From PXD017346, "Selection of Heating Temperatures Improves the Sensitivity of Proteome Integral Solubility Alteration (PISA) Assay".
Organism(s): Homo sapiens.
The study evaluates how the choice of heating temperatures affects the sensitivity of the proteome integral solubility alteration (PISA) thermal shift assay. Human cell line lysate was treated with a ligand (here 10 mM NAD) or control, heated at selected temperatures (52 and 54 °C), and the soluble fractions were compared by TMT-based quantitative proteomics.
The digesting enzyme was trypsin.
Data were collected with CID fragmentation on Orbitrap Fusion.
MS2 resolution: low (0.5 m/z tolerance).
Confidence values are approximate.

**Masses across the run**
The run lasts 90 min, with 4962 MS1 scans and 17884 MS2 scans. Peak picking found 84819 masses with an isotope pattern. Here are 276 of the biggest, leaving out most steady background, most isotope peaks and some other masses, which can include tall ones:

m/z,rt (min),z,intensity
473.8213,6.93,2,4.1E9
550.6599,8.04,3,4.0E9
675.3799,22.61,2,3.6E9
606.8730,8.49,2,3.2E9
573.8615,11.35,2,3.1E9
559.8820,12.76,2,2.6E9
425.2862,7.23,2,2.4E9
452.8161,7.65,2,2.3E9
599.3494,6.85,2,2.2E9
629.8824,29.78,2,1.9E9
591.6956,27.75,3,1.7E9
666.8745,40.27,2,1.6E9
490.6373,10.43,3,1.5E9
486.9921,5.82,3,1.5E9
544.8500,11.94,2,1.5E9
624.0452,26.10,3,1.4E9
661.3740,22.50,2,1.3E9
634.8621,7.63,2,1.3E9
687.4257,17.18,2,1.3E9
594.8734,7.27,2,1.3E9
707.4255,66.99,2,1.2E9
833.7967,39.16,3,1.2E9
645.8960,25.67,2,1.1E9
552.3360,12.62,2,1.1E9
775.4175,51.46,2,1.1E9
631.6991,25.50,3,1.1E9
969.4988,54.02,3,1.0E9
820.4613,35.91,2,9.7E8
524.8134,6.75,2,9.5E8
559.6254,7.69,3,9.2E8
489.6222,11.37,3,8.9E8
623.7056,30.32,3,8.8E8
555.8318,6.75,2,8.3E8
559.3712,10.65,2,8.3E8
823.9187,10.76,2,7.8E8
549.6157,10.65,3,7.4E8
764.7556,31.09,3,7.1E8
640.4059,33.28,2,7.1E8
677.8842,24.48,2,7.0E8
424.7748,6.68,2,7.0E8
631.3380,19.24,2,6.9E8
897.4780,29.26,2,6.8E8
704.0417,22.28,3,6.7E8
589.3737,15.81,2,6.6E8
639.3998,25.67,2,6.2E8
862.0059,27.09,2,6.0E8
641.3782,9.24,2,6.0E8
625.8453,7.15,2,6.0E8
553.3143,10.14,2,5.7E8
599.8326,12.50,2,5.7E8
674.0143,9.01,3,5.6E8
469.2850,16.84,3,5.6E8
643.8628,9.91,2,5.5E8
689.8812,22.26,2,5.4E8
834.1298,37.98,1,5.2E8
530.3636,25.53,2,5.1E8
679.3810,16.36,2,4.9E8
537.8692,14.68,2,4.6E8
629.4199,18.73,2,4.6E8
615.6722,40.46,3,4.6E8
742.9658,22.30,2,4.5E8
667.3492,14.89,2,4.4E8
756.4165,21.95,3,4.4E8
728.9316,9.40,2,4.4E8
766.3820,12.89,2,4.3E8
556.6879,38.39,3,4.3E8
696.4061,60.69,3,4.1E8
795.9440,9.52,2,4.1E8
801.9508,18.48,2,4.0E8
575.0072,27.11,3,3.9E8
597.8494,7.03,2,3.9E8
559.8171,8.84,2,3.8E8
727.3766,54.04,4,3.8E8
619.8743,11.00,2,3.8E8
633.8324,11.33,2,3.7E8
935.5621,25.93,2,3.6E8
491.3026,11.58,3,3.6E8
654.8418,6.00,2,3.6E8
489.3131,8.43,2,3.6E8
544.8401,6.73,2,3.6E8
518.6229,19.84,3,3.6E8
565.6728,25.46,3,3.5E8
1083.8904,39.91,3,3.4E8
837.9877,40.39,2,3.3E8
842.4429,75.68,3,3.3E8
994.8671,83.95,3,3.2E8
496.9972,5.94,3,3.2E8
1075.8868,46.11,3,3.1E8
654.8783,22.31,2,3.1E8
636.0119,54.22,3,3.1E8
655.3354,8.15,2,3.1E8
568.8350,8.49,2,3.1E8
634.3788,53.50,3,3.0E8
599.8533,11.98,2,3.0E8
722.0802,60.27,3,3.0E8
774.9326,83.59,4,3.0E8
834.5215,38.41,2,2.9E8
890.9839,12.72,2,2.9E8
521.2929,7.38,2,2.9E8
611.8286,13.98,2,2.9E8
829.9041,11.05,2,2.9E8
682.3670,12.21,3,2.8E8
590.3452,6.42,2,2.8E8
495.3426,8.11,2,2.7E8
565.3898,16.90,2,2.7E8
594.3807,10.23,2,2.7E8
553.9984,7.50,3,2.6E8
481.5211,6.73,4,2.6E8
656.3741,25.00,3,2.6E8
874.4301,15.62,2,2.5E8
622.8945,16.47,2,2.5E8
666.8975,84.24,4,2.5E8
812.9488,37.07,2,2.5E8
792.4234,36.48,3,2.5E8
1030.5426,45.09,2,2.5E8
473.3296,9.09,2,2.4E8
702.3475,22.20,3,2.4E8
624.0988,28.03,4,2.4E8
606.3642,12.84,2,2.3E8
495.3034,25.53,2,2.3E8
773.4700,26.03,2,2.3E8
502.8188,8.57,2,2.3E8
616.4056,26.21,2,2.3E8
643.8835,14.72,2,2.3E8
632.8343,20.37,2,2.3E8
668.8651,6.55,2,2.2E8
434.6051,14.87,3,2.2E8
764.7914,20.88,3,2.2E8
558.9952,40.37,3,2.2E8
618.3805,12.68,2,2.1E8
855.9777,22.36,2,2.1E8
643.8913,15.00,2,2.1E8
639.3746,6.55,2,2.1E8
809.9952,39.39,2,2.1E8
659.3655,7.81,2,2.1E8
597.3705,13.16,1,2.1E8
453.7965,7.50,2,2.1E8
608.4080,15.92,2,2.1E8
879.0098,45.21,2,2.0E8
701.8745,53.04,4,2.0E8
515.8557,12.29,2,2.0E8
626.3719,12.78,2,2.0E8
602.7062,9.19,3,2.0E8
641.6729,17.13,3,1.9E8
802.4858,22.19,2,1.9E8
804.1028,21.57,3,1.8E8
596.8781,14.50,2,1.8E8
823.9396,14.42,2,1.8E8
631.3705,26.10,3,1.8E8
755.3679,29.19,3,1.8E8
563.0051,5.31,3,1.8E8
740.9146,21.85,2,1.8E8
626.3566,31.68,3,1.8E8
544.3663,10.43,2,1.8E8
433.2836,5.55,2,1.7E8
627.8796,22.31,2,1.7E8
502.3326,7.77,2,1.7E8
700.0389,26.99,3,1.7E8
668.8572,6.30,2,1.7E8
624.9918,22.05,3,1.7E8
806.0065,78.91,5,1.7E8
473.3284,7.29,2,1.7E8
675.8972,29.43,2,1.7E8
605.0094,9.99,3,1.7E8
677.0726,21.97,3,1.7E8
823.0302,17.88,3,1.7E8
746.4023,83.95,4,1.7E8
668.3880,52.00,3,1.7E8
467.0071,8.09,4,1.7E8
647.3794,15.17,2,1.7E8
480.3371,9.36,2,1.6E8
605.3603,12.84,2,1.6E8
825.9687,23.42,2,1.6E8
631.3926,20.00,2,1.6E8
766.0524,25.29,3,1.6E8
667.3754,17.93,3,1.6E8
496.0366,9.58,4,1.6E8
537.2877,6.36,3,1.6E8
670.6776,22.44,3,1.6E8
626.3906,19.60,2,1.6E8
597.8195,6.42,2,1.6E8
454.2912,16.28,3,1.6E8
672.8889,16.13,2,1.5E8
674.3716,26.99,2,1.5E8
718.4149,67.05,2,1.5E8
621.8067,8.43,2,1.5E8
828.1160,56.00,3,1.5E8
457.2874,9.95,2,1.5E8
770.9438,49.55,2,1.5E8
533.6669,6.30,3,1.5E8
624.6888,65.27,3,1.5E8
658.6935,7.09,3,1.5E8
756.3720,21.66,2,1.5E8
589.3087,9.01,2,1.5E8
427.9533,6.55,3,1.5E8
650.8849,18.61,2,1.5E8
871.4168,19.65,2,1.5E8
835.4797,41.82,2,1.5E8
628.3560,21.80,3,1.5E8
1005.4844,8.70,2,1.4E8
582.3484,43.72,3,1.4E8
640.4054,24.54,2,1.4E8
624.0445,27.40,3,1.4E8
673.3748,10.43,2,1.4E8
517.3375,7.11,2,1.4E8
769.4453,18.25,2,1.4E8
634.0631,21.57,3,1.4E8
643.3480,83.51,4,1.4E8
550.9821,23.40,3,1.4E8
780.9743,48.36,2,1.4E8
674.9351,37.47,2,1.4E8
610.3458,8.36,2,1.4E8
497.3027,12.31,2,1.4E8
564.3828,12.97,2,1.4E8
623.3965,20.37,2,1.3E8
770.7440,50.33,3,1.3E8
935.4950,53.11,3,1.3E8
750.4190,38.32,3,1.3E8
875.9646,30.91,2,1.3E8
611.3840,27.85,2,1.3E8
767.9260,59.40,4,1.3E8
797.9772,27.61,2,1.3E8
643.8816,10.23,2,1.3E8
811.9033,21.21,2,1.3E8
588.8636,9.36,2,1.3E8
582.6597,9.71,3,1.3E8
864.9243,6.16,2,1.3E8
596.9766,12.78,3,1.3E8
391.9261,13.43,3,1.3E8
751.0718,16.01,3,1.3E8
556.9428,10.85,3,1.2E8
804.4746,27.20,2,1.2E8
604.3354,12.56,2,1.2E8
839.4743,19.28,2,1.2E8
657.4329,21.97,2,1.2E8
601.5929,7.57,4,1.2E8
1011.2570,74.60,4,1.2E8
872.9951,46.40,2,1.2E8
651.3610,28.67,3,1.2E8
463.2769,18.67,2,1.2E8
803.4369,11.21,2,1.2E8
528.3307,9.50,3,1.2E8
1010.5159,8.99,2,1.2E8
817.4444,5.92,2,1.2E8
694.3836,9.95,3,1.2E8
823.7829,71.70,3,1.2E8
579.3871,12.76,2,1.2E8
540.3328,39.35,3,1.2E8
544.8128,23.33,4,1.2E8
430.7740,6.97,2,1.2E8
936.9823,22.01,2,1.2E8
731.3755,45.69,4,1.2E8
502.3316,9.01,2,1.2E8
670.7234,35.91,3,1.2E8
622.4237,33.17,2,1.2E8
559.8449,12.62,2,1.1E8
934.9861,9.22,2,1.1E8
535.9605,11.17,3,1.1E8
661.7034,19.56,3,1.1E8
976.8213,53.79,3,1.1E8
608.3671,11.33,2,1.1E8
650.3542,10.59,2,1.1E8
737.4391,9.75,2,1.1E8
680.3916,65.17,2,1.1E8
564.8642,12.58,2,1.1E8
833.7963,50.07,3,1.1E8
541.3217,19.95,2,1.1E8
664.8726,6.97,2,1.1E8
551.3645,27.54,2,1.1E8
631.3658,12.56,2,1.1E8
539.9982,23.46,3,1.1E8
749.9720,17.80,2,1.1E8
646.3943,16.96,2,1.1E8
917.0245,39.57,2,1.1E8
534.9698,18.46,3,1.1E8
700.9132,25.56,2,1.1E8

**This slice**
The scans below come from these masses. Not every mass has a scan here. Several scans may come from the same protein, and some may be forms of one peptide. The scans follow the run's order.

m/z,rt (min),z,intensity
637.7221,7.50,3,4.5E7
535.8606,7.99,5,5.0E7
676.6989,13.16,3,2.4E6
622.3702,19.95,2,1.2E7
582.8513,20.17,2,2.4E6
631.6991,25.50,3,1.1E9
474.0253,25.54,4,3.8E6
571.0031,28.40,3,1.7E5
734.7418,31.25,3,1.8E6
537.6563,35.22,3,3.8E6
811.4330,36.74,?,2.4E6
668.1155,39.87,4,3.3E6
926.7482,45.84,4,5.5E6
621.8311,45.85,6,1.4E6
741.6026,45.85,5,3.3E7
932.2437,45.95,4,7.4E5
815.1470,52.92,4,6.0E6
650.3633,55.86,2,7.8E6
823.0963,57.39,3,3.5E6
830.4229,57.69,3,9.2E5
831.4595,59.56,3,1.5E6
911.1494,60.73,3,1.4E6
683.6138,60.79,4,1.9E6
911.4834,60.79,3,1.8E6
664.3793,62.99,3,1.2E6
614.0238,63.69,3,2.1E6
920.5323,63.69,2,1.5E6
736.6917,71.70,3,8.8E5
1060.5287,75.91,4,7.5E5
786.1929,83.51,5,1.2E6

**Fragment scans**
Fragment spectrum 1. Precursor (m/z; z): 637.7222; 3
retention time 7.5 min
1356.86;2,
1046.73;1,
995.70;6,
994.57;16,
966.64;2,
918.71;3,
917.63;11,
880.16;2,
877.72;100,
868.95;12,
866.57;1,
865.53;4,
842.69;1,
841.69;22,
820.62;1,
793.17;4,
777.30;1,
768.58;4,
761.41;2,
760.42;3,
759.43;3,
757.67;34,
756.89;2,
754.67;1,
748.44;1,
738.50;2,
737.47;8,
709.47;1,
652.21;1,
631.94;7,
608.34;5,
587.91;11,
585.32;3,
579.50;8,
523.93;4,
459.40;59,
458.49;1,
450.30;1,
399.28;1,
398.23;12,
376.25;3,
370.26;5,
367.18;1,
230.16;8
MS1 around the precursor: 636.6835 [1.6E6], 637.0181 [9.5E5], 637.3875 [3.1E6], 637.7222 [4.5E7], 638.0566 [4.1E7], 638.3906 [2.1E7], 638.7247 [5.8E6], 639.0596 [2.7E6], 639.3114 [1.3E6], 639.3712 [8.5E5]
Best match: [TMT6plex]-PAPIEQEPSK[TMT6plex]K[TMT6plex] [99%]
Protein: Serine--tRNA ligase, cytoplasmic (SARS1, P49591)
Fragment ions: {"a2+": 370.26, "y1+": 376.25, "b2+": 398.23, "b2+ isotope": 399.28, "y4++": 459.40, "y5++": 523.93, "y6++": 587.91, "b4+": 608.34, "parent-H2O+++": 631.94, "b5+": 737.47, "b5+ isotope": 738.50, "y9++": 757.67, "b10-H2O++": 759.43, "b10++": 768.58, "y10++": 793.17, "y3+": 820.62, "b6+": 865.53, "b6+ isotope": 866.57, "y4+": 917.63, "y4+ isotope": 918.71, "b7+": 994.57, "b7+ isotope": 995.70, "y5+": 1046.73}

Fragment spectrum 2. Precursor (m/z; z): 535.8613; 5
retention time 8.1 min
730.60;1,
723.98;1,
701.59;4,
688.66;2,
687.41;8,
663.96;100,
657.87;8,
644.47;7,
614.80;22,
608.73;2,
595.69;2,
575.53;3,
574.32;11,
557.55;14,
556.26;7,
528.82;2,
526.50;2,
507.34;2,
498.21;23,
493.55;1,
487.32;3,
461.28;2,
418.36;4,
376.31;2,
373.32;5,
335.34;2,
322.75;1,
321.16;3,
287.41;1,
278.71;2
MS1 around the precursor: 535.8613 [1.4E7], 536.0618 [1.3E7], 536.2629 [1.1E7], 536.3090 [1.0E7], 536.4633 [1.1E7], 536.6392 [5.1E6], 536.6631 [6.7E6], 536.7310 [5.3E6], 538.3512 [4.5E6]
Best match: [TMT6plex]-EQSIFGDHRDEEEETHMK[TMT6plex] [99%]
Protein: Drebrin (DBN1, Q16643)
Fragment ions: {"y4++": 373.32, "y1+": 376.31, "b2+": 487.32, "y2+": 507.34, "b3-H2O+": 556.26, "y11+++": 557.55, "b3+": 574.32, "y13+++": 614.80, "y3+": 644.47, "y14-H2O+++": 657.87, "y14+++": 663.96, "b4+": 687.41}

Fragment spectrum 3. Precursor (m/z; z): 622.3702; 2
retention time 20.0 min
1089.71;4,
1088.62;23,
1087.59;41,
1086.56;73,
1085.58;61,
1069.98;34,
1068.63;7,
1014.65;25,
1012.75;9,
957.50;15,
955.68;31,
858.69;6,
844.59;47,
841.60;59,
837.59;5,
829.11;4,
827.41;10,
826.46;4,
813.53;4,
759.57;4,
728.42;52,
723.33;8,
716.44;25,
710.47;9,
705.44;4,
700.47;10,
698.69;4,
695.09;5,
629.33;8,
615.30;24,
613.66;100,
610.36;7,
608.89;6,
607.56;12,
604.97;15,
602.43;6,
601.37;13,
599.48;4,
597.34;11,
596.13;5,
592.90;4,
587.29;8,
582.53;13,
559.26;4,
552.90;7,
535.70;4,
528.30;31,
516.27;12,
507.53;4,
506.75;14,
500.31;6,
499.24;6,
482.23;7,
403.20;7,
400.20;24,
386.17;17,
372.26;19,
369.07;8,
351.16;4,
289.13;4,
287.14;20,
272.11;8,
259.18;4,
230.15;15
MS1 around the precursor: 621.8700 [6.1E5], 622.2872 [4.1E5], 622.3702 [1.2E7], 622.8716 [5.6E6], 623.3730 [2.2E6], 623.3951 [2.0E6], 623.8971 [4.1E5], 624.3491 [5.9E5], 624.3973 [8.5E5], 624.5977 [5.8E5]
Best match: [TMT6plex]-GIQSLLNGGR [99%]
Protein: HEAT repeat-containing protein 6 (HEATR6, Q6AI08)
Fragment ions: {"a1+": 259.18, "y3-NH3+": 272.11, "b1+": 287.14, "y3+": 289.13, "a2+": 372.26, "y4-NH3+": 386.17, "b2+": 400.20, "y4+": 403.20, "y5-NH3+": 499.24, "a3+": 500.31, "y5+": 516.27, "b3+": 528.30, "a4+": 587.29, "b4-H2O+": 597.34, "parent-H2O++": 613.66, "b4+": 615.30, "y6+": 629.33, "a5+": 700.47, "b5-H2O+": 710.47, "y7+": 716.44, "b5+": 728.42, "a6+": 813.53, "y8-H2O+": 826.46, "y8-NH3+": 827.41, "b6+": 841.60, "y8+": 844.59, "b7+": 955.68, "y9+": 957.50}

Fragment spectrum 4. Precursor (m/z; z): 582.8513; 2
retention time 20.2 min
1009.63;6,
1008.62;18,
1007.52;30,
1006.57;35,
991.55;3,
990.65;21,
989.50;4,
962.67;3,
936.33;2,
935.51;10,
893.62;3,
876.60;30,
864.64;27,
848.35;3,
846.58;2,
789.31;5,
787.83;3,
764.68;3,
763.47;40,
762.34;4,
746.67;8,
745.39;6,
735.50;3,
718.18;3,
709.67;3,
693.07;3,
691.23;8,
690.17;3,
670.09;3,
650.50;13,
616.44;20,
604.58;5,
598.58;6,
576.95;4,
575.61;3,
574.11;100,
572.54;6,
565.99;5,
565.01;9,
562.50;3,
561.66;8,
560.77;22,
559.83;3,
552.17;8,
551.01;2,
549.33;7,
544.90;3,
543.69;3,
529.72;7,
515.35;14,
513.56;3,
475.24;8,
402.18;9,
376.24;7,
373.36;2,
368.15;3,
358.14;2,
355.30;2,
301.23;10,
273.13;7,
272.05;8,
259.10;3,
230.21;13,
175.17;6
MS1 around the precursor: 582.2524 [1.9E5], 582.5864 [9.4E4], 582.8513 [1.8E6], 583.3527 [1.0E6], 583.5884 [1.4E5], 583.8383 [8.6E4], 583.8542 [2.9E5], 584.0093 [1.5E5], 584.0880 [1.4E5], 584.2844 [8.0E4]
Best match: [TMT6plex]-ATLTFLNR [99%]
Protein: Oxysterol-binding protein-related protein 5 (OSBPL5, Q9H0X9)
Fragment ions: {"y1+": 175.17, "b1+": 301.23, "y3+ or b2+": 402.18, "b3+": 515.35, "y4+": 549.33, "parent-H2O++": 574.11, "b4+": 616.44, "y5+": 650.50, "a5+": 735.50, "y6+": 763.47, "y7-H2O+": 846.58, "y7+": 864.64, "b6+": 876.60, "b7+": 990.65, "b7+ isotope": 991.55}

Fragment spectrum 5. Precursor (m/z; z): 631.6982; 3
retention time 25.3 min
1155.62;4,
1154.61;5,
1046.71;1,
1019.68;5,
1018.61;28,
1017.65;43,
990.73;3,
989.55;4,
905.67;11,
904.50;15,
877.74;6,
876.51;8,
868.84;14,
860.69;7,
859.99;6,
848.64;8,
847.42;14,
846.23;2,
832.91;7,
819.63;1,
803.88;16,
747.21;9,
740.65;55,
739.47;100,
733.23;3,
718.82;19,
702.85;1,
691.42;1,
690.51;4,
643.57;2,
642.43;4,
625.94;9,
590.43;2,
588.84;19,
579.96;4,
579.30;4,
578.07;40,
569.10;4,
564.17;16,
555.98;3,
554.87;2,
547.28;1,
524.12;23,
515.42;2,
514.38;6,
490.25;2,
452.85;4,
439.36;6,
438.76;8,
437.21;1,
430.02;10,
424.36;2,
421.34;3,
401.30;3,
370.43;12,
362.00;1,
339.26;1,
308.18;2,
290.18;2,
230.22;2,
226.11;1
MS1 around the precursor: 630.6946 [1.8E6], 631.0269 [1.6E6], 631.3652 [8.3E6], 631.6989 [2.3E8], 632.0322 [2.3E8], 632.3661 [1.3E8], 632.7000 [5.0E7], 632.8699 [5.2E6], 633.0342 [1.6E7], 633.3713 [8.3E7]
Best match: [TMT6plex]-PYVEEGLHPQIIIR [90%]
Fragment ions: {"y6++": 370.43, "y3+": 401.30, "y7++": 438.76, "b2+": 490.25, "y4+": 514.38, "y4+ isotope": 515.42, "y9++": 524.12, "b8++": 578.07, "y10++": 588.84, "parent-H2O+++": 625.94, "y5+": 642.43, "y5+ isotope": 643.57, "y6+": 739.47, "y6+ isotope": 740.65, "b11++": 747.21, "b12++": 803.88, "b5+": 847.42, "b13++": 859.99, "y7+": 876.51, "b6+": 904.50, "y8+": 989.55, "b7+": 1017.65, "b7+ isotope": 1018.61, "y9+": 1046.71, "b8+": 1154.61, "b8+ isotope": 1155.62}

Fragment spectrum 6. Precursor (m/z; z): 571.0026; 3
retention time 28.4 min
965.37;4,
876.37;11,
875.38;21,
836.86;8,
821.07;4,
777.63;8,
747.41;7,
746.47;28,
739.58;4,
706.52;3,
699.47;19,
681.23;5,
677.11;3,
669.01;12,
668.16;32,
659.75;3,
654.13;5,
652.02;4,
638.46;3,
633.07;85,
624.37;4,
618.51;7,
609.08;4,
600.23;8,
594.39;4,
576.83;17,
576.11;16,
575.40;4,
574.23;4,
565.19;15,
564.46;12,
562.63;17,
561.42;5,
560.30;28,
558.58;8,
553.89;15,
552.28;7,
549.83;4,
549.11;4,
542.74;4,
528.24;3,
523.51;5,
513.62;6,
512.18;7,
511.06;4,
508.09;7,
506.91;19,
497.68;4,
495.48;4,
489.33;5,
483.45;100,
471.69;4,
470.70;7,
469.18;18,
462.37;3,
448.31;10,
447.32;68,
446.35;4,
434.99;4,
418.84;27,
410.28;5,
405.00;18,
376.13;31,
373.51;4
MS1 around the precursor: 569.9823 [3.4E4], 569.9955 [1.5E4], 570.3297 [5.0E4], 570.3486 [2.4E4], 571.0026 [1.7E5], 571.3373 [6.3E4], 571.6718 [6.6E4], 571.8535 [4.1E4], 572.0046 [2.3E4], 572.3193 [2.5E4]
Best match: [TMT6plex]-LEQVHEWLAK[TMT6plex] [99%]
Protein: NFX1-type zinc finger-containing protein 1 (ZNFX1, Q9P2E3)
Fragment ions: {"y1+": 376.13, "b5++": 418.84, "y2+": 447.32, "y2+ isotope": 448.31, "b6++": 483.45, "y6++": 506.91, "y3+": 560.30, "y3+ isotope": 561.42, "parent-H2O+++": 565.19, "b7++": 576.11, "b3+": 600.23, "b8++": 633.07, "b9++": 668.16, "b4+": 699.47, "y4+": 746.47, "y4+ isotope": 747.41, "y5+": 875.38, "y5+ isotope": 876.37, "b6+": 965.37}

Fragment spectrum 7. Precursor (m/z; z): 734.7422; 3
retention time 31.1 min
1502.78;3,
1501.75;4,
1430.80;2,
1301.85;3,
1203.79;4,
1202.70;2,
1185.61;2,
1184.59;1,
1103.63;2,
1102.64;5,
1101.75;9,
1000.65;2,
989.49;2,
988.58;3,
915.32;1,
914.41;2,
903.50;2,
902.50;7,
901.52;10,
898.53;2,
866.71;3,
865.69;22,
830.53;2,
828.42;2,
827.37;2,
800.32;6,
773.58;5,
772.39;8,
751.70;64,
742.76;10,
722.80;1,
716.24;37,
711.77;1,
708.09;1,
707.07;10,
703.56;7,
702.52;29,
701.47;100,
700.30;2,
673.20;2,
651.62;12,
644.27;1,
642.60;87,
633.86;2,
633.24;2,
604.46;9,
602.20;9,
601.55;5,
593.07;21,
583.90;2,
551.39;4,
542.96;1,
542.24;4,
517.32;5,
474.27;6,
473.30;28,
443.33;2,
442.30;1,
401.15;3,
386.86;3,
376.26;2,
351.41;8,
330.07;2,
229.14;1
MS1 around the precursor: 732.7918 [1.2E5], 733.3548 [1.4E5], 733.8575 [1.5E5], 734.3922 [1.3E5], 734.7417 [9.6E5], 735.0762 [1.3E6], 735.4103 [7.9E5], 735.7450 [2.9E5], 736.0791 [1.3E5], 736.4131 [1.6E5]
Best match: [TMT6plex]-SSLSPEGTLTVEAPMPK[TMT6plex] [99%]
Protein: Heat shock protein beta-1 (HSPB1, P04792)
Fragment ions: {"y5++": 386.86, "y2+": 473.30, "y2+ isotope": 474.27, "b3+": 517.32, "b10-H2O++": 593.07, "b10++": 602.20, "y3+ or b4+": 604.46, "b11-H2O++": 642.60, "b11++": 651.62, "y4+ or b5+": 701.47, "b12-H2O++": 707.07, "b12++": 716.24, "b13-H2O++ or y12-H2O++": 742.76, "y12++ or b13++": 751.70, "y5+": 772.39, "y5+ isotope": 773.58, "b6+": 830.53, "b15++": 865.69, "y6+": 901.52, "y6+ isotope": 902.50, "b8+": 988.58, "b8+ isotope": 989.49, "y8+ or b9+": 1101.75, "b10+": 1202.70, "b11+": 1301.85, "b12+": 1430.80}

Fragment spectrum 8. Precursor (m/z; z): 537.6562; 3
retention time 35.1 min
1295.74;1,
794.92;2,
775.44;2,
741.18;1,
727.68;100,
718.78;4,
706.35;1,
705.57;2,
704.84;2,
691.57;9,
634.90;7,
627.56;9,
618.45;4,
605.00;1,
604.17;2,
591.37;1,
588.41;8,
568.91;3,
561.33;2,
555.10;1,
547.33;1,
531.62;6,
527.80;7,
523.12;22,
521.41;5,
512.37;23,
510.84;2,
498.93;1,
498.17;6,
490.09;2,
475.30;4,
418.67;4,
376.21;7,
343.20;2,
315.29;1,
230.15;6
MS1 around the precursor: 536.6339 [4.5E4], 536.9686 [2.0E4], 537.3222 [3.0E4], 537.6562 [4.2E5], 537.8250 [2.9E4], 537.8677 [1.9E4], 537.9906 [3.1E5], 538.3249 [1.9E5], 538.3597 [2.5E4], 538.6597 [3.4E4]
Best match: [TMT6plex]-LFTPSPEIVK[TMT6plex], carrying a sodium ion in place of a proton (+21.982 Da) at an undetermined site [90%]
Protein: Polyribonucleotide nucleotidyltransferase 1, mitochondrial (PNPT1, Q8TCS8)
Fragment ions: {"b1+": 343.20, "y1+": 376.21, "y5++": 418.67, "y2+": 475.30, "y7++": 510.84, "b7++": 512.37, "parent-H2O+++": 531.62, "y8++": 561.33, "b8++": 568.91, "y3+": 588.41, "b3+": 591.37, "b9++": 618.45, "y9++": 634.90, "b5+": 775.44}

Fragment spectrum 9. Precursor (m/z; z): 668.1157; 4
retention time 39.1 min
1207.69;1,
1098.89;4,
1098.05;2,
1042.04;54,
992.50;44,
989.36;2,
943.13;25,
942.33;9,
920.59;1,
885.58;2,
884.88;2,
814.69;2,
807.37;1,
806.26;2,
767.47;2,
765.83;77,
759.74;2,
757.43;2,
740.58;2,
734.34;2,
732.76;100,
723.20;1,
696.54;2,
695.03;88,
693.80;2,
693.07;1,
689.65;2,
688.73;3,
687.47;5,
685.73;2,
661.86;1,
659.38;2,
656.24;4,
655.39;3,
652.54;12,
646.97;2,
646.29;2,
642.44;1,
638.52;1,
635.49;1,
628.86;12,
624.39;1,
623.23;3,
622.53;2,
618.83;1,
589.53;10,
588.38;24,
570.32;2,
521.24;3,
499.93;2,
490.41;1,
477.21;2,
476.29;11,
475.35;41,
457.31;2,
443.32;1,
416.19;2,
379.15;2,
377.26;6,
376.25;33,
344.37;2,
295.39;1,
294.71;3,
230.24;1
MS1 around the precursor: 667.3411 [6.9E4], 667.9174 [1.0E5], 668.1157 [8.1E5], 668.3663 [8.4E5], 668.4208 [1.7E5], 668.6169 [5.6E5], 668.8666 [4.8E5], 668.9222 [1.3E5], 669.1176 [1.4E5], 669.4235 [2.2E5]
Best match: [TMT6plex]-EMPAVQLDTQHMGTDVVIVK[TMT6plex] [99%]
Protein: SPRY domain-containing protein 7 (SPRYD7, Q5W111)
Fragment ions: {"y3++": 294.71, "y1+": 376.25, "y1+ isotope": 377.26, "y2+": 475.35, "y2+ isotope": 476.29, "y3+": 588.38, "y3+ isotope": 589.53, "y10-H2O++": 655.39, "y4+": 687.47, "y17+++": 695.03, "b6+": 885.58, "b15++": 942.33, "y17++": 1042.04}

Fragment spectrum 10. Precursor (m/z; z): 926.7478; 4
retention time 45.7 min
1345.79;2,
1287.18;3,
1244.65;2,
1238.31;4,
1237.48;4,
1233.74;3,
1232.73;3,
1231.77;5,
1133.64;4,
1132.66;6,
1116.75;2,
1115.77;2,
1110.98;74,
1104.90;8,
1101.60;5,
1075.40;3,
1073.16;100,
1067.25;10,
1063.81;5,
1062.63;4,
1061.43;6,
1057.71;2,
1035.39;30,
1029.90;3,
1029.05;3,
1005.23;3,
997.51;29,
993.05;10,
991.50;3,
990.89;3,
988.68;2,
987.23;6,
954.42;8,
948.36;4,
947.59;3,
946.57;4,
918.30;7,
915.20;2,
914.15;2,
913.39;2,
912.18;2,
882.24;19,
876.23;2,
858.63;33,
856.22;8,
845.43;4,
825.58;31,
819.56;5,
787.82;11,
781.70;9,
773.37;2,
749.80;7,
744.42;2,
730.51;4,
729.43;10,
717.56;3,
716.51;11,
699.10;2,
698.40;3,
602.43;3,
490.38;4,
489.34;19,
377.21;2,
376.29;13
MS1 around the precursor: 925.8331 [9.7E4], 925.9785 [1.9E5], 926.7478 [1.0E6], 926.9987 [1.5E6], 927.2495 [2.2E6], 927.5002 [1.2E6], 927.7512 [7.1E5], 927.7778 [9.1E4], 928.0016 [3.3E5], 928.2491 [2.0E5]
Best match: [TMT6plex]-TAVIDHHNYDISDLGQHTLIVADTENLLK[TMT6plex] [99%]
Protein: Dolichyl-diphosphooligosaccharide--protein glycosyltransferase 48 kDa subunit (DDOST, P39656)
Fragment ions: {"y1+": 376.29, "y1+ isotope": 377.21, "y2+": 489.34, "y2+ isotope": 490.38, "y3+": 602.43, "y4+": 716.51, "y4+ isotope": 717.56, "b5+": 729.43, "b5+ isotope": 730.51, "b19-H2O+++ or b19-NH3+++": 781.70, "b19+++": 787.82, "b20+++": 825.58, "b13++": 856.22, "b22+++": 882.24, "y6+": 946.57, "y6+ isotope": 947.59, "y16++": 997.51, "b16++": 1005.23, "y8+": 1132.66, "y8+ isotope": 1133.64, "y9+": 1231.77, "y9+ isotope": 1232.73}

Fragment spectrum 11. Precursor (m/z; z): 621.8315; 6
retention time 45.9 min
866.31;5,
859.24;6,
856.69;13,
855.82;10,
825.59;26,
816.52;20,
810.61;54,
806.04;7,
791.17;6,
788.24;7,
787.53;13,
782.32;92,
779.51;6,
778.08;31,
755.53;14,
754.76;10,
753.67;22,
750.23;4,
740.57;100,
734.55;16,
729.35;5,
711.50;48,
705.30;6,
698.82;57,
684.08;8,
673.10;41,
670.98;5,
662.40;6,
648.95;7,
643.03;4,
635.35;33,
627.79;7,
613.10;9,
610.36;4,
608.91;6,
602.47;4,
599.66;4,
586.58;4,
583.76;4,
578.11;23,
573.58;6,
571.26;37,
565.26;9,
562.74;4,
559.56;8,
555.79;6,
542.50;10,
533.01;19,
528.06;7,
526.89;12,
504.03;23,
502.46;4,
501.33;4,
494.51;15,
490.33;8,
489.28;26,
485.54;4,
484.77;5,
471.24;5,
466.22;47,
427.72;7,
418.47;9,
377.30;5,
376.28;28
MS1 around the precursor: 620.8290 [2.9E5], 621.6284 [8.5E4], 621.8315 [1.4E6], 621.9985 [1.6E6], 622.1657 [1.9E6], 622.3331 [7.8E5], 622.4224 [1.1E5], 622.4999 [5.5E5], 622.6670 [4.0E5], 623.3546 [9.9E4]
Compared with scan 10, the neutral mass is about 21.98 Da heavier. Recurring here: that scan's b5+, b19+++, y1+, y2+ and y3+.
Best match: [TMT6plex]-TAVIDHHNYDISDLGQHTLIVADTENLLK[TMT6plex] with a sodium ion in place of a proton (+21.982 Da) (unlocalised) [90%]
Protein: Dolichyl-diphosphooligosaccharide--protein glycosyltransferase 48 kDa subunit (DDOST, P39656)
Fragment ions: {"y1+": 376.28, "y1+ isotope": 377.30, "y2+": 489.28, "y2+ isotope": 490.33, "b3+": 501.33, "y7++": 542.50, "b8++": 559.56, "y8++": 578.11, "y3+": 602.47, "y15+++": 635.35, "y16+++": 673.10, "y10++": 684.08, "b10++": 698.82, "y17+++ or b5-H2O+": 711.50, "b5+": 729.35, "y19+++": 778.08, "b19+++": 787.53}

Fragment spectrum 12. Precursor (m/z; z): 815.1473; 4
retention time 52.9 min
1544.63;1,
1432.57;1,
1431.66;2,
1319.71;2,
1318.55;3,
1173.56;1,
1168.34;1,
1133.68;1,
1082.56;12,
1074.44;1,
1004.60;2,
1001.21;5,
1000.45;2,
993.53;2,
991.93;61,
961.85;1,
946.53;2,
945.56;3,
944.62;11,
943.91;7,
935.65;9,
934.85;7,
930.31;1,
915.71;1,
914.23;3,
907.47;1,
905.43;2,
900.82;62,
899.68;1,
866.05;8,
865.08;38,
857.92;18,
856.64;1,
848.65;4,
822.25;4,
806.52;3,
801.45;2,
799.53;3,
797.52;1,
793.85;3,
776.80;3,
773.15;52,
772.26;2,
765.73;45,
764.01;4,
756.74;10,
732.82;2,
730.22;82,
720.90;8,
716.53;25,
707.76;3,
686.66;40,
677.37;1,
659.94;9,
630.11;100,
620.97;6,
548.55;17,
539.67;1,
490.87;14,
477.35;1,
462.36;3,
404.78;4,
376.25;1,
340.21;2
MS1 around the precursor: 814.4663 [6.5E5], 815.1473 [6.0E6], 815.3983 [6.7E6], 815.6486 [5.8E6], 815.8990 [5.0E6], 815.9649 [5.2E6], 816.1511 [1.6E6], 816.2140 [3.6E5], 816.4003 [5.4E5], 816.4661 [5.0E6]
Best match: [Acetyl]-SSEDREAQEDELLALASIYDGDEFRK[TMT6plex] [99%]
Protein: E3 ubiquitin-protein ligase RNF14 (RNF14, Q9UBS8)
Fragment ions: {"y4++": 404.78, "y5++": 462.36, "y6++": 490.87, "y7++": 548.55, "y8++": 630.11, "b11++": 659.94, "y9++": 686.66, "b12++": 716.53, "y10-H2O++": 720.90, "y10++": 730.22, "b13-H2O++": 764.01, "y11++": 765.73, "b13++": 773.15, "y12++": 822.25, "y13-H2O++": 848.65, "y13++": 857.92, "b15++": 865.08, "b16++": 900.82, "y14++": 914.23, "b17-H2O++": 934.85, "b17++": 943.91, "b18-H2O++ or b18-NH3++": 991.93, "b18++": 1000.45, "b11+": 1318.55, "b11+ isotope": 1319.71, "b12+": 1431.66, "b12+ isotope": 1432.57, "b13+": 1544.63}

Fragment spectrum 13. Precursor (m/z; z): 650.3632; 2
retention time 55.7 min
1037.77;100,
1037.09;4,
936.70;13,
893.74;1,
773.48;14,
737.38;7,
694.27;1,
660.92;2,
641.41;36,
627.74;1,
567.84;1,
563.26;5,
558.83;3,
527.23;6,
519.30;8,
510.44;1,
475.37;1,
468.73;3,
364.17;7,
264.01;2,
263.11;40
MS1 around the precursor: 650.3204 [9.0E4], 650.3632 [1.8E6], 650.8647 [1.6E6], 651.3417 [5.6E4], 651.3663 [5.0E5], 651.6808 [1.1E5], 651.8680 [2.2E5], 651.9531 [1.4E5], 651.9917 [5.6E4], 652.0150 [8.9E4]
Best match: [TMT6plex]-GYIPIYTPF [99%]
Protein: Serine--tRNA ligase, cytoplasmic (SARS1, P49591)
Fragment ions: {"y2+": 263.11, "y3+": 364.17, "y4+": 527.23, "b3+": 563.26, "parent-H2O++": 641.41, "y6+": 737.38, "b5+": 773.48, "b6+": 936.70}

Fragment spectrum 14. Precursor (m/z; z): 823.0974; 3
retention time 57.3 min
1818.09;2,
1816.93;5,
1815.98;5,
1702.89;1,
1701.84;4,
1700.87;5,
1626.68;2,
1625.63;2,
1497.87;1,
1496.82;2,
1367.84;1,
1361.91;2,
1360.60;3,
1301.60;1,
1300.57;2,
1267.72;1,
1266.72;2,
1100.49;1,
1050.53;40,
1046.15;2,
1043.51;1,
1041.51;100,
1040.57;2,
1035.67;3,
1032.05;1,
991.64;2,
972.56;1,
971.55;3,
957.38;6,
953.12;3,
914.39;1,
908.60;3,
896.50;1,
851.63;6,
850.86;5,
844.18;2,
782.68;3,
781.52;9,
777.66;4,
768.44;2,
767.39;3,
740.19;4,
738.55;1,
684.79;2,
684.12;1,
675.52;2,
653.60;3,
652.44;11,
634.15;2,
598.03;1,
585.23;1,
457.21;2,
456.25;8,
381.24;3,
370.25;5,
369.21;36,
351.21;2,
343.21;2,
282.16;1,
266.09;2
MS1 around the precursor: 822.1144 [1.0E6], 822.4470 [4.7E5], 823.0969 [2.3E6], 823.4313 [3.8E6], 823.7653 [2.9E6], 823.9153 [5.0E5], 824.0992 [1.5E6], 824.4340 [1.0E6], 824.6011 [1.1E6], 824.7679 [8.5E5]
Best match: [TMT6plex]-LLPVEPC[Carbamidomethyl]DLTEGFDPSVPPR [99%]
Protein: Gem-associated protein 2 (GEMIN2, O14893)
Fragment ions: {"y3-H2O+": 351.21, "y3+": 369.21, "y3+ isotope": 370.25, "b2+": 456.25, "b2+ isotope": 457.21, "b4+ or y6+": 652.44, "y7+": 767.39, "b12++": 777.66, "b5+": 781.52, "b5+ isotope": 782.68, "y15++": 844.18, "b13++": 850.86, "y9+": 971.55, "y9+ isotope": 972.56, "b16-H2O++": 991.64, "b17-H2O++": 1041.51, "b17++": 1050.53, "b9+": 1266.72, "b9+ isotope": 1267.72, "b10+": 1367.84, "b11+": 1496.82, "b11+ isotope": 1497.87, "b13+": 1700.87, "b13+ isotope": 1701.84}

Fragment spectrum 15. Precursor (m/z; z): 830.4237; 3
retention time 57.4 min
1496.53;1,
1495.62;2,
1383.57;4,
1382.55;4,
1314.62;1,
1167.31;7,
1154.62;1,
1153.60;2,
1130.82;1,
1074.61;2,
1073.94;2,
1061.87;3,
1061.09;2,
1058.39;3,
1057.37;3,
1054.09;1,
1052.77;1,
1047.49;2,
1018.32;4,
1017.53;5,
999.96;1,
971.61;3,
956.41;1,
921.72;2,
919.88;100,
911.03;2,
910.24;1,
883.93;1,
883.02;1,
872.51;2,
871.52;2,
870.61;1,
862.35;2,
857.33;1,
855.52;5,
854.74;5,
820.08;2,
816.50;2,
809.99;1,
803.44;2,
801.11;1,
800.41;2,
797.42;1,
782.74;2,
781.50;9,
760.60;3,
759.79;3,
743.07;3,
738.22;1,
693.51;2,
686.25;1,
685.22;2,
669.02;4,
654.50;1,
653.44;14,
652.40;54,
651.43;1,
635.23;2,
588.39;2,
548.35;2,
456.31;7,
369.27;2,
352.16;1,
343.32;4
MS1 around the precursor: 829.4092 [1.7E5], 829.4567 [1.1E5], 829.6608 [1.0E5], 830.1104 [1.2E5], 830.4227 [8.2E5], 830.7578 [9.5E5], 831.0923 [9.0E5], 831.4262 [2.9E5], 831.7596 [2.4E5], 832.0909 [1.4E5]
Best match: [TMT6plex]-LLPVEPC[Carbamidomethyl]DLTEGFDPSVPPR with a sodium ion in place of a proton (+21.982 Da); the site is not settled [40%]
Protein: Gem-associated protein 2 (GEMIN2, O14893), if the peptide is right
Fragment ions: {"b1+": 343.32, "y3+": 369.27, "b2+": 456.31, "y6+": 652.40, "y6+ isotope": 653.44, "y12++": 669.02, "b5+": 781.50, "y15++": 854.74, "y16++ or b14++": 919.88, "y9+": 971.61, "y18++": 1017.53, "b17++": 1061.09, "b8+": 1153.60, "b8+ isotope": 1154.62}

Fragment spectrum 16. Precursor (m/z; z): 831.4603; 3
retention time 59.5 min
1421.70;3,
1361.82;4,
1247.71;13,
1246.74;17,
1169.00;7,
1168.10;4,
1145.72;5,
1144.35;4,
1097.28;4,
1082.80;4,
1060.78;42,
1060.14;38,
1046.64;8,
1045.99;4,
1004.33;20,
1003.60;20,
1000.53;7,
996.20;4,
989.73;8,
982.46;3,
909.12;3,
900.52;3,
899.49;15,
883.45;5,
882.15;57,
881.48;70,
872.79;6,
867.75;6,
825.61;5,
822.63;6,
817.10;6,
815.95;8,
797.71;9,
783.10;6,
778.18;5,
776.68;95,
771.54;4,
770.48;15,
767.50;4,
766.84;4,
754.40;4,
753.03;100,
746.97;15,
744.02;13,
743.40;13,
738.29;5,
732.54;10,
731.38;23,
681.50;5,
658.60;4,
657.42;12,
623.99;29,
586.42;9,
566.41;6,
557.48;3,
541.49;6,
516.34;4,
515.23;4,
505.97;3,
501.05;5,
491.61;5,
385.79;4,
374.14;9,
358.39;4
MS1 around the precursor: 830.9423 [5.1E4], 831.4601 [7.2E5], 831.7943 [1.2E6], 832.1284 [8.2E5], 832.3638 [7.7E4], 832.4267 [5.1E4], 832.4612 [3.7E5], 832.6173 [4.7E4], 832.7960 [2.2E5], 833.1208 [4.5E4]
Best match: [TMT6plex]-ATLAALETMDTGK[TMT6plex]PFLHAF [99%]
Protein: Retinaldehyde dehydrogenase 3 (ALDH1A3, P47895)
Fragment ions: {"y3+": 374.14, "b3+": 515.23, "b9++": 566.41, "b4+": 586.42, "y9++ or b10++": 623.99, "b5+": 657.42, "b5+ isotope": 658.60, "y10++": 681.50, "y6+": 731.38, "y6+ isotope": 732.54, "y11++": 746.97, "b17+++": 753.03, "b6+": 770.48, "b6+ isotope": 771.54, "b18+++": 776.68, "y12++": 797.71, "b13++ or b7-H2O+": 881.48, "b7+": 899.49, "b7+ isotope": 900.52, "y16++": 989.73, "b8+": 1000.53, "b15++": 1003.60, "y17++": 1045.99, "b16++": 1060.14, "y8+": 1145.72, "y9+ or b10+": 1246.74, "y10+": 1361.82}

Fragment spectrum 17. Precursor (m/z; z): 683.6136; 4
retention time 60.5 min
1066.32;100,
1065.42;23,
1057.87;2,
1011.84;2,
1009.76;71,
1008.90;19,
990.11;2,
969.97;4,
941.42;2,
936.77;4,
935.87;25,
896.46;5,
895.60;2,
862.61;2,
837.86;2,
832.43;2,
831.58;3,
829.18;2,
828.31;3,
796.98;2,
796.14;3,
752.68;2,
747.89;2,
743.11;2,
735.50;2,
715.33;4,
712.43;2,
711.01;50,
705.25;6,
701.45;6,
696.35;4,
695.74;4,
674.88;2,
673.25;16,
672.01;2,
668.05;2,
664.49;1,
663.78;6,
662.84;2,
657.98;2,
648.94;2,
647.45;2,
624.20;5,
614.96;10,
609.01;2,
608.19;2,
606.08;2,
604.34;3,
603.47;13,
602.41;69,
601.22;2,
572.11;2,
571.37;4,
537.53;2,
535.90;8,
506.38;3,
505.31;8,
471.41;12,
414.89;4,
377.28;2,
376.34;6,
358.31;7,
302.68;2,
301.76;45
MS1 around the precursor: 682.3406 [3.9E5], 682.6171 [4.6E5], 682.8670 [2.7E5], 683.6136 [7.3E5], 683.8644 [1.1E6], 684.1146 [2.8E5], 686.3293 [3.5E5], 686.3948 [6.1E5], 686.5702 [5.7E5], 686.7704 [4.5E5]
Best match: [TMT6plex]-MPQELIEASNWHGFFLPEK[TMT6plex] [99%]
Protein: Elongator complex protein 4 (ELP4, Q96EB1)
Fragment ions: {"y3++": 301.76, "y1+": 376.34, "y1+ isotope": 377.28, "b6++": 471.41, "b7++": 535.90, "y3+": 602.41, "y3+ isotope": 603.47, "b9++": 614.96, "y15+++": 673.25, "y11++": 796.14, "b5+": 828.31, "y12++": 831.58, "b14++": 935.87, "b15++ or y15++": 1008.90, "b16++": 1065.42}

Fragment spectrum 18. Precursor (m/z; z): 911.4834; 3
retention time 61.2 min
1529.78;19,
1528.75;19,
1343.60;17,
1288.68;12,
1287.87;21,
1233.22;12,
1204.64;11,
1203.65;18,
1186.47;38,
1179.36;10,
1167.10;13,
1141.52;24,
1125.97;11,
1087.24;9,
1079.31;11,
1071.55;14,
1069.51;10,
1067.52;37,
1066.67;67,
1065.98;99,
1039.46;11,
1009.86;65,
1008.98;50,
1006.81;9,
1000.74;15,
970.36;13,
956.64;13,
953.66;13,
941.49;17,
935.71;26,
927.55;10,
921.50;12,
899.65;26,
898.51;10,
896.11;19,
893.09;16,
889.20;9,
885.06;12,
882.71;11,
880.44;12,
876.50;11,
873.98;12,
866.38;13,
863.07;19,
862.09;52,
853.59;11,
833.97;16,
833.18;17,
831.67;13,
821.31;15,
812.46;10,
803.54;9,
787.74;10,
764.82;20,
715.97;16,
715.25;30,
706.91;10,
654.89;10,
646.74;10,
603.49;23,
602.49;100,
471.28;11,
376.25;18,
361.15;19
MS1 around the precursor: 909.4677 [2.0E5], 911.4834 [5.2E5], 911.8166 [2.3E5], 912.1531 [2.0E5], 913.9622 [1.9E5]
Best match: [TMT6plex]-MPQELIEASNWHGFFLPEK[TMT6plex] selected as M+1 [98%]
Protein: Elongator complex protein 4 (ELP4, Q96EB1)
Fragment ions: {"b1+": 361.15, "y1+": 376.25, "y3+": 602.49, "y3+ isotope": 603.49, "b4+ or y4+": 715.25, "b11++": 764.82, "y12++": 831.67, "b13++": 862.09, "y13++": 896.11, "b14++": 935.71, "b6+": 941.49, "y15++ or b15++": 1008.98, "y6+": 1009.86, "b16++": 1065.98, "y7+": 1066.67, "y7+ isotope": 1067.52, "b8+": 1141.52, "y18++": 1186.47, "y8+": 1203.65, "y8+ isotope": 1204.64, "b11+": 1528.75, "b11+ isotope": 1529.78}

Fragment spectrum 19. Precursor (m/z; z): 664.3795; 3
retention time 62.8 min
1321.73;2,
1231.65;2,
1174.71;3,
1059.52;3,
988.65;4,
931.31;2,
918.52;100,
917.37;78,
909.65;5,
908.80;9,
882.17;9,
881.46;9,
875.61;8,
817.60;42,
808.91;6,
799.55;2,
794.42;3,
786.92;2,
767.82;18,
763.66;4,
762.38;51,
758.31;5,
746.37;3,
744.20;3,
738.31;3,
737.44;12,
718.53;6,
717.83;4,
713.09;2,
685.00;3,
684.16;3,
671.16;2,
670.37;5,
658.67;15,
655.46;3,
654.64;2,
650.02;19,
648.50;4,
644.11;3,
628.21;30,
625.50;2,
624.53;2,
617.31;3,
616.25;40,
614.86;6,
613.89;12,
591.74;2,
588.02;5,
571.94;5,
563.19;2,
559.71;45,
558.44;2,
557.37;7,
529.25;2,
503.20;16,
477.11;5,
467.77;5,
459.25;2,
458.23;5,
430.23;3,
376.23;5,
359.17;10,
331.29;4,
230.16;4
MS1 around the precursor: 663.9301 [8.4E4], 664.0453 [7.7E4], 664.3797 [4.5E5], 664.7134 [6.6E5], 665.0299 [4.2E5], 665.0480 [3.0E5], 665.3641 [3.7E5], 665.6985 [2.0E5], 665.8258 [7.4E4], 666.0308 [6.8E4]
Best match: [TMT6plex]-EVVIFGAASELFTK[TMT6plex] plus a sodium ion in place of a proton (+21.982 Da), site not determined [90%]
Protein: Hydroxymethylglutaryl-CoA lyase, mitochondrial (HMGCL, P35914)
Fragment ions: {"b1+": 359.17, "y1+": 376.23, "a2+": 430.23, "b2+": 458.23, "a3+": 529.25, "b3+": 557.37, "b3+ isotope": 558.44, "y8++": 559.71, "y9++": 588.02, "b10++": 628.21, "parent-H2O+++": 658.67, "b4+": 670.37, "y11++": 717.83, "y4+": 737.44, "y4+ isotope": 738.31, "y12++": 767.82, "y9+": 1174.71, "y10+": 1321.73}

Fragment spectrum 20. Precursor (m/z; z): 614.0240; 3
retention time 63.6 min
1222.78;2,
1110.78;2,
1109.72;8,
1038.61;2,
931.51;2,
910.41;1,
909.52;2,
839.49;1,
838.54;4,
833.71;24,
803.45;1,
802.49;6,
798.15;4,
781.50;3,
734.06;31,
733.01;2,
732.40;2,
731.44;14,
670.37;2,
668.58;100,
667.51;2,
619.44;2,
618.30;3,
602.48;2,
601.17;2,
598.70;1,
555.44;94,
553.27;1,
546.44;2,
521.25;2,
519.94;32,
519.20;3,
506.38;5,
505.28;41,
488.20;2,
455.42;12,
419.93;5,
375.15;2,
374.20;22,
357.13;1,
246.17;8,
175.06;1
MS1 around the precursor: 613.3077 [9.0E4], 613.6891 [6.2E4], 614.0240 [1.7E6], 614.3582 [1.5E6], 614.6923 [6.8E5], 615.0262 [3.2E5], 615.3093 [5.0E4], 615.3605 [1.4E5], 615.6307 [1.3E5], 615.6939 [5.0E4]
Best match: [TMT6plex]-PILDLGAEALIMQAR [99%]
Protein: Armadillo repeat-containing protein 6 (ARMC6, Q6NXE6)
Fragment ions: {"y2+": 246.17, "y3+": 374.20, "y3+ isotope": 375.15, "b6++": 419.93, "b7++": 455.42, "y4+": 505.28, "y4+ isotope": 506.38, "b8++": 519.94, "b9-H2O++": 546.44, "b9++": 555.44, "y5+": 618.30, "b11++": 668.58, "y6+": 731.44, "y6+ isotope": 732.40, "b12++": 734.06, "b5+": 781.50, "b13++": 798.15, "y7+": 802.49, "y7+ isotope": 803.45, "b14++": 833.71, "b6+": 838.54, "b6+ isotope": 839.49, "b7+": 909.52, "b7+ isotope": 910.41, "y8+": 931.51, "b8+": 1038.61, "b9+": 1109.72, "b9+ isotope": 1110.78, "b10+": 1222.78}

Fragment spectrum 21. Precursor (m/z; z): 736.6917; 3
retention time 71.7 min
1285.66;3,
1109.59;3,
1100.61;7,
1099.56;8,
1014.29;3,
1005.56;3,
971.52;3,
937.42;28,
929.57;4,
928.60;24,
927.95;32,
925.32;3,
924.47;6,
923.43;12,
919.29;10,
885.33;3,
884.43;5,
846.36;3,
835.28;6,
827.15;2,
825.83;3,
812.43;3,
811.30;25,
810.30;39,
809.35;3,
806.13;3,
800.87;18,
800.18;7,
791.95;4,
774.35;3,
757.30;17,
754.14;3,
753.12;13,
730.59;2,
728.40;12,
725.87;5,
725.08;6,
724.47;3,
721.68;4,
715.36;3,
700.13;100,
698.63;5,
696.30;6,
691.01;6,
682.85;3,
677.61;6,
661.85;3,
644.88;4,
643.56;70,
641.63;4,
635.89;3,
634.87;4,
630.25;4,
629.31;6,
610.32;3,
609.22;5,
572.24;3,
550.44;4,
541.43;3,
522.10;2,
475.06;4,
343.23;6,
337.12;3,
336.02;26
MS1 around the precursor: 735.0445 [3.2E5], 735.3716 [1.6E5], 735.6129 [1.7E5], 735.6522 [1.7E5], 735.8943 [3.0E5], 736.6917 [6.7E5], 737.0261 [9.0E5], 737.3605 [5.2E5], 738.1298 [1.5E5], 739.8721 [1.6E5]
Best match: [TMT6plex]-LPEEWSQWLGGSSWPGY [99%]
Protein: Heat shock protein beta-1 (HSPB1, P04792)
Fragment ions: {"y3+": 336.02, "b1+": 343.23, "y5+": 609.22, "b8++": 643.56, "y6+": 696.30, "b9++": 700.13, "b10++": 728.40, "y7+": 753.12, "y7+ isotope": 754.14, "b11++": 757.30, "b12++": 800.87, "y8+": 810.30, "y8+ isotope": 811.30, "b5+": 884.43, "b5+ isotope": 885.33, "y9+": 923.43, "y9+ isotope": 924.47, "b14-H2O++": 927.95, "b14++": 937.42, "b6+": 971.52, "b7+": 1099.56, "b7+ isotope": 1100.61, "y10+": 1109.59, "b8+": 1285.66}

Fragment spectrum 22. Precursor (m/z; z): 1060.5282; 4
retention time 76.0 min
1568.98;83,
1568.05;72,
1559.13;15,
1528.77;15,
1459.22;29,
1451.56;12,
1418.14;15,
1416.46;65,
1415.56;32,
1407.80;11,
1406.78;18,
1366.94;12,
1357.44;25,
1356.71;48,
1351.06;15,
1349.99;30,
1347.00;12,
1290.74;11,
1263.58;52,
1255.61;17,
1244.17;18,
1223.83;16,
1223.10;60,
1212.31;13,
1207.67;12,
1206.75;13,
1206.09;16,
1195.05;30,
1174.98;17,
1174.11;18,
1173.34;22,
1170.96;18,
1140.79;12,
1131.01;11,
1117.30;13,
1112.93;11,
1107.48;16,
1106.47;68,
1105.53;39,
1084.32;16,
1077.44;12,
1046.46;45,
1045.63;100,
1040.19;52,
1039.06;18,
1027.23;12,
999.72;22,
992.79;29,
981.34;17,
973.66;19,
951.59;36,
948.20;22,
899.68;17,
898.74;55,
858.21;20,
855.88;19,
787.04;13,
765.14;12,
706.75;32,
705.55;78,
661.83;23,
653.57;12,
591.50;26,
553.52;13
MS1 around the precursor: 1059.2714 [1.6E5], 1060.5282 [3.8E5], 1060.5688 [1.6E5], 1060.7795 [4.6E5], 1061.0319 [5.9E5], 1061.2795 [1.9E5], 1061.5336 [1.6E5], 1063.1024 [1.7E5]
Best match: [TMT6plex]-VFDPSC[Carbamidomethyl]GLPYYWN[Deamidated]ADTDLVSWLSPHDPNSVVTK[TMT6plex] [45%] or [TMT6plex]-VFDPSC[Carbamidomethyl]GLPYYWNADTDLVSWLSPHDPNSVVTK[TMT6plex] selected as M+1 [10%]
Protein: Polyglutamine-binding protein 1 (PQBP1, O60828), if the peptide is right
Fragment ions (best match): {"b3+": 591.50, "y11++": 705.55, "y14++ or y22-H2O+++": 898.74, "y15++": 948.20, "y7+": 973.66, "b7+": 992.79, "y25+++": 1045.63, "b8+": 1105.53, "y18++": 1112.93, "b18++": 1173.34, "y20++": 1206.09, "y31+++": 1255.61, "y21++": 1263.58, "b22-H2O++": 1406.78, "b22++": 1415.56, "b23++": 1459.22, "b11+": 1528.77, "y25++": 1568.05}

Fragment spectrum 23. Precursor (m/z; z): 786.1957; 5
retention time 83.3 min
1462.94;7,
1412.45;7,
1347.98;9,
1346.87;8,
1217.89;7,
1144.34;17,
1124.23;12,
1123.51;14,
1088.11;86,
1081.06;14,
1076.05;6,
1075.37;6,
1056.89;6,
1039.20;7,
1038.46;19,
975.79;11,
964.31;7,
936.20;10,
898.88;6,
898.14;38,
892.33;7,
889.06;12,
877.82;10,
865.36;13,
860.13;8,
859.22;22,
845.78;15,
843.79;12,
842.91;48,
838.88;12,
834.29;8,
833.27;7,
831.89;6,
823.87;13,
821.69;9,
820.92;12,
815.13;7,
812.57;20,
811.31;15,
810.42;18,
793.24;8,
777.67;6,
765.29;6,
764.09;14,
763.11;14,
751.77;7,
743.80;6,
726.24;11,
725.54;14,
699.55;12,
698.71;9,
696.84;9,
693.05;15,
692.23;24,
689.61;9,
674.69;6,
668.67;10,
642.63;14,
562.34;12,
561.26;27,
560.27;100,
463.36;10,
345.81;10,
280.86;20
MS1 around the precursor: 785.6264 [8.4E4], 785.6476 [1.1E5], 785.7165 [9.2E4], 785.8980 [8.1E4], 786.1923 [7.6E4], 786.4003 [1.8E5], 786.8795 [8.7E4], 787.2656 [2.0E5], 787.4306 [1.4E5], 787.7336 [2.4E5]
Best match: [TMT6plex]-QENHFVEGLLYSLDEAVIM[Oxidation]TGVMTDEAEPSK[TMT6plex] [65%] or [TMT6plex]-QENHFVEGLLYSLDEAVIMTGVM[Oxidation]TDEAEPSK[TMT6plex] [25%]
Protein: Delta(24)-sterol reductase (DHCR24, Q15392)
Fragment ions (best match): {"y3++": 280.86, "y2+": 463.36, "y3+": 560.27, "y3+ isotope": 561.26, "b9++": 642.63, "y4+": 689.61, "y11++": 696.84, "y13++": 820.92, "b12++": 823.87, "b16++": 1038.46, "b18++": 1144.34, "b19++": 1217.89}

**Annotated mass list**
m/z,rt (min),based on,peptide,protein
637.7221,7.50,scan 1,[TMT6plex]-PAPIEQEPSK[TMT6plex]K[TMT6plex],SARS1
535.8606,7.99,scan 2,[TMT6plex]-EQSIFGDHRDEEEETHMK[TMT6plex],DBN1
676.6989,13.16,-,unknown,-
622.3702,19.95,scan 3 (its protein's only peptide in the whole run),[TMT6plex]-GIQSLLNGGR,HEATR6 (rests on one peptide)
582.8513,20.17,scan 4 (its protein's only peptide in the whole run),[TMT6plex]-ATLTFLNR,OSBPL5 (rests on one peptide)
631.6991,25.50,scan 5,[TMT6plex]-PYVEEGLHPQIIIR,-
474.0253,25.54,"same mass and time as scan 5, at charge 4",[TMT6plex]-PYVEEGLHPQIIIR,-
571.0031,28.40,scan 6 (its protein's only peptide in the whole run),[TMT6plex]-LEQVHEWLAK[TMT6plex],ZNFX1 (rests on one peptide)
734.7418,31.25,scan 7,[TMT6plex]-SSLSPEGTLTVEAPMPK[TMT6plex],HSPB1
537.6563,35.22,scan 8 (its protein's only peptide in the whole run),[TMT6plex]-LFTPSPEIVK[TMT6plex] + a sodium ion in place of a proton (+21.982 Da) (site open),PNPT1 (rests on one peptide)
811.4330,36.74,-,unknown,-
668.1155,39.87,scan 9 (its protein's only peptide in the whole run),[TMT6plex]-EMPAVQLDTQHMGTDVVIVK[TMT6plex],SPRYD7 (rests on one peptide)
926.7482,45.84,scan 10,[TMT6plex]-TAVIDHHNYDISDLGQHTLIVADTENLLK[TMT6plex],DDOST
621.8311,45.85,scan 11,"[TMT6plex]-TAVIDHHNYDISDLGQHTLIVADTENLLK[TMT6plex] plus a sodium ion in place of a proton (+21.982 Da), site not determined",DDOST
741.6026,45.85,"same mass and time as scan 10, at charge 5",[TMT6plex]-TAVIDHHNYDISDLGQHTLIVADTENLLK[TMT6plex],DDOST
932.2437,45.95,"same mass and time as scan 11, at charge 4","[TMT6plex]-TAVIDHHNYDISDLGQHTLIVADTENLLK[TMT6plex] plus a sodium ion in place of a proton (+21.982 Da), site not determined",DDOST
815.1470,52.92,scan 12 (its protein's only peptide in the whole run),[Acetyl]-SSEDREAQEDELLALASIYDGDEFRK[TMT6plex],RNF14 (rests on one peptide)
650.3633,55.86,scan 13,[TMT6plex]-GYIPIYTPF,SARS1
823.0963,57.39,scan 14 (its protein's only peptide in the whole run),[TMT6plex]-LLPVEPC[Carbamidomethyl]DLTEGFDPSVPPR,GEMIN2 (rests on one peptide)
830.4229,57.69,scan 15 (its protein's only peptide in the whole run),"[TMT6plex]-LLPVEPC[Carbamidomethyl]DLTEGFDPSVPPR plus a sodium ion in place of a proton (+21.982 Da), site not determined (only a guess)","GEMIN2, if the peptide is right (rests on one peptide)"
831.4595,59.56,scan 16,[TMT6plex]-ATLAALETMDTGK[TMT6plex]PFLHAF,ALDH1A3
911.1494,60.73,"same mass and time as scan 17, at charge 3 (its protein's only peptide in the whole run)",[TMT6plex]-MPQELIEASNWHGFFLPEK[TMT6plex],ELP4 (rests on one peptide)
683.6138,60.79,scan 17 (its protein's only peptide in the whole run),[TMT6plex]-MPQELIEASNWHGFFLPEK[TMT6plex],ELP4 (rests on one peptide)
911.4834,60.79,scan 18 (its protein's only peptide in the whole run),[TMT6plex]-MPQELIEASNWHGFFLPEK[TMT6plex] selected as M+1,ELP4 (rests on one peptide)
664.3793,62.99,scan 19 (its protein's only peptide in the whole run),[TMT6plex]-EVVIFGAASELFTK[TMT6plex] with a sodium ion in place of a proton (+21.982 Da); the site is not settled,HMGCL (rests on one peptide)
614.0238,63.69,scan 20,[TMT6plex]-PILDLGAEALIMQAR,ARMC6
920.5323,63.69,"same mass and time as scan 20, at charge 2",[TMT6plex]-PILDLGAEALIMQAR,ARMC6
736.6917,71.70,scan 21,[TMT6plex]-LPEEWSQWLGGSSWPGY,HSPB1
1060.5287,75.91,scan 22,[TMT6plex]-VFDPSC[Carbamidomethyl]GLPYYWN[Deamidated]ADTDLVSWLSPHDPNSVVTK[TMT6plex] (only a guess),"PQBP1, if the peptide is right"
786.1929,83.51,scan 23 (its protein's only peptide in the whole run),[TMT6plex]-QENHFVEGLLYSLDEAVIM[Oxidation]TGVMTDEAEPSK[TMT6plex] (site uncertain),DHCR24 (rests on one peptide)

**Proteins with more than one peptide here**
- Scans 1 and 13: 2 peptides of Serine--tRNA ligase, cytoplasmic (SARS1, P49591). These scans cover residues 219-227 and 473-483 of its 514 residues.
- Scans 7 and 21: 2 peptides of Heat shock protein beta-1 (HSPB1, P04792). These scans cover residues 38-54 and 155-171 of its 205 residues.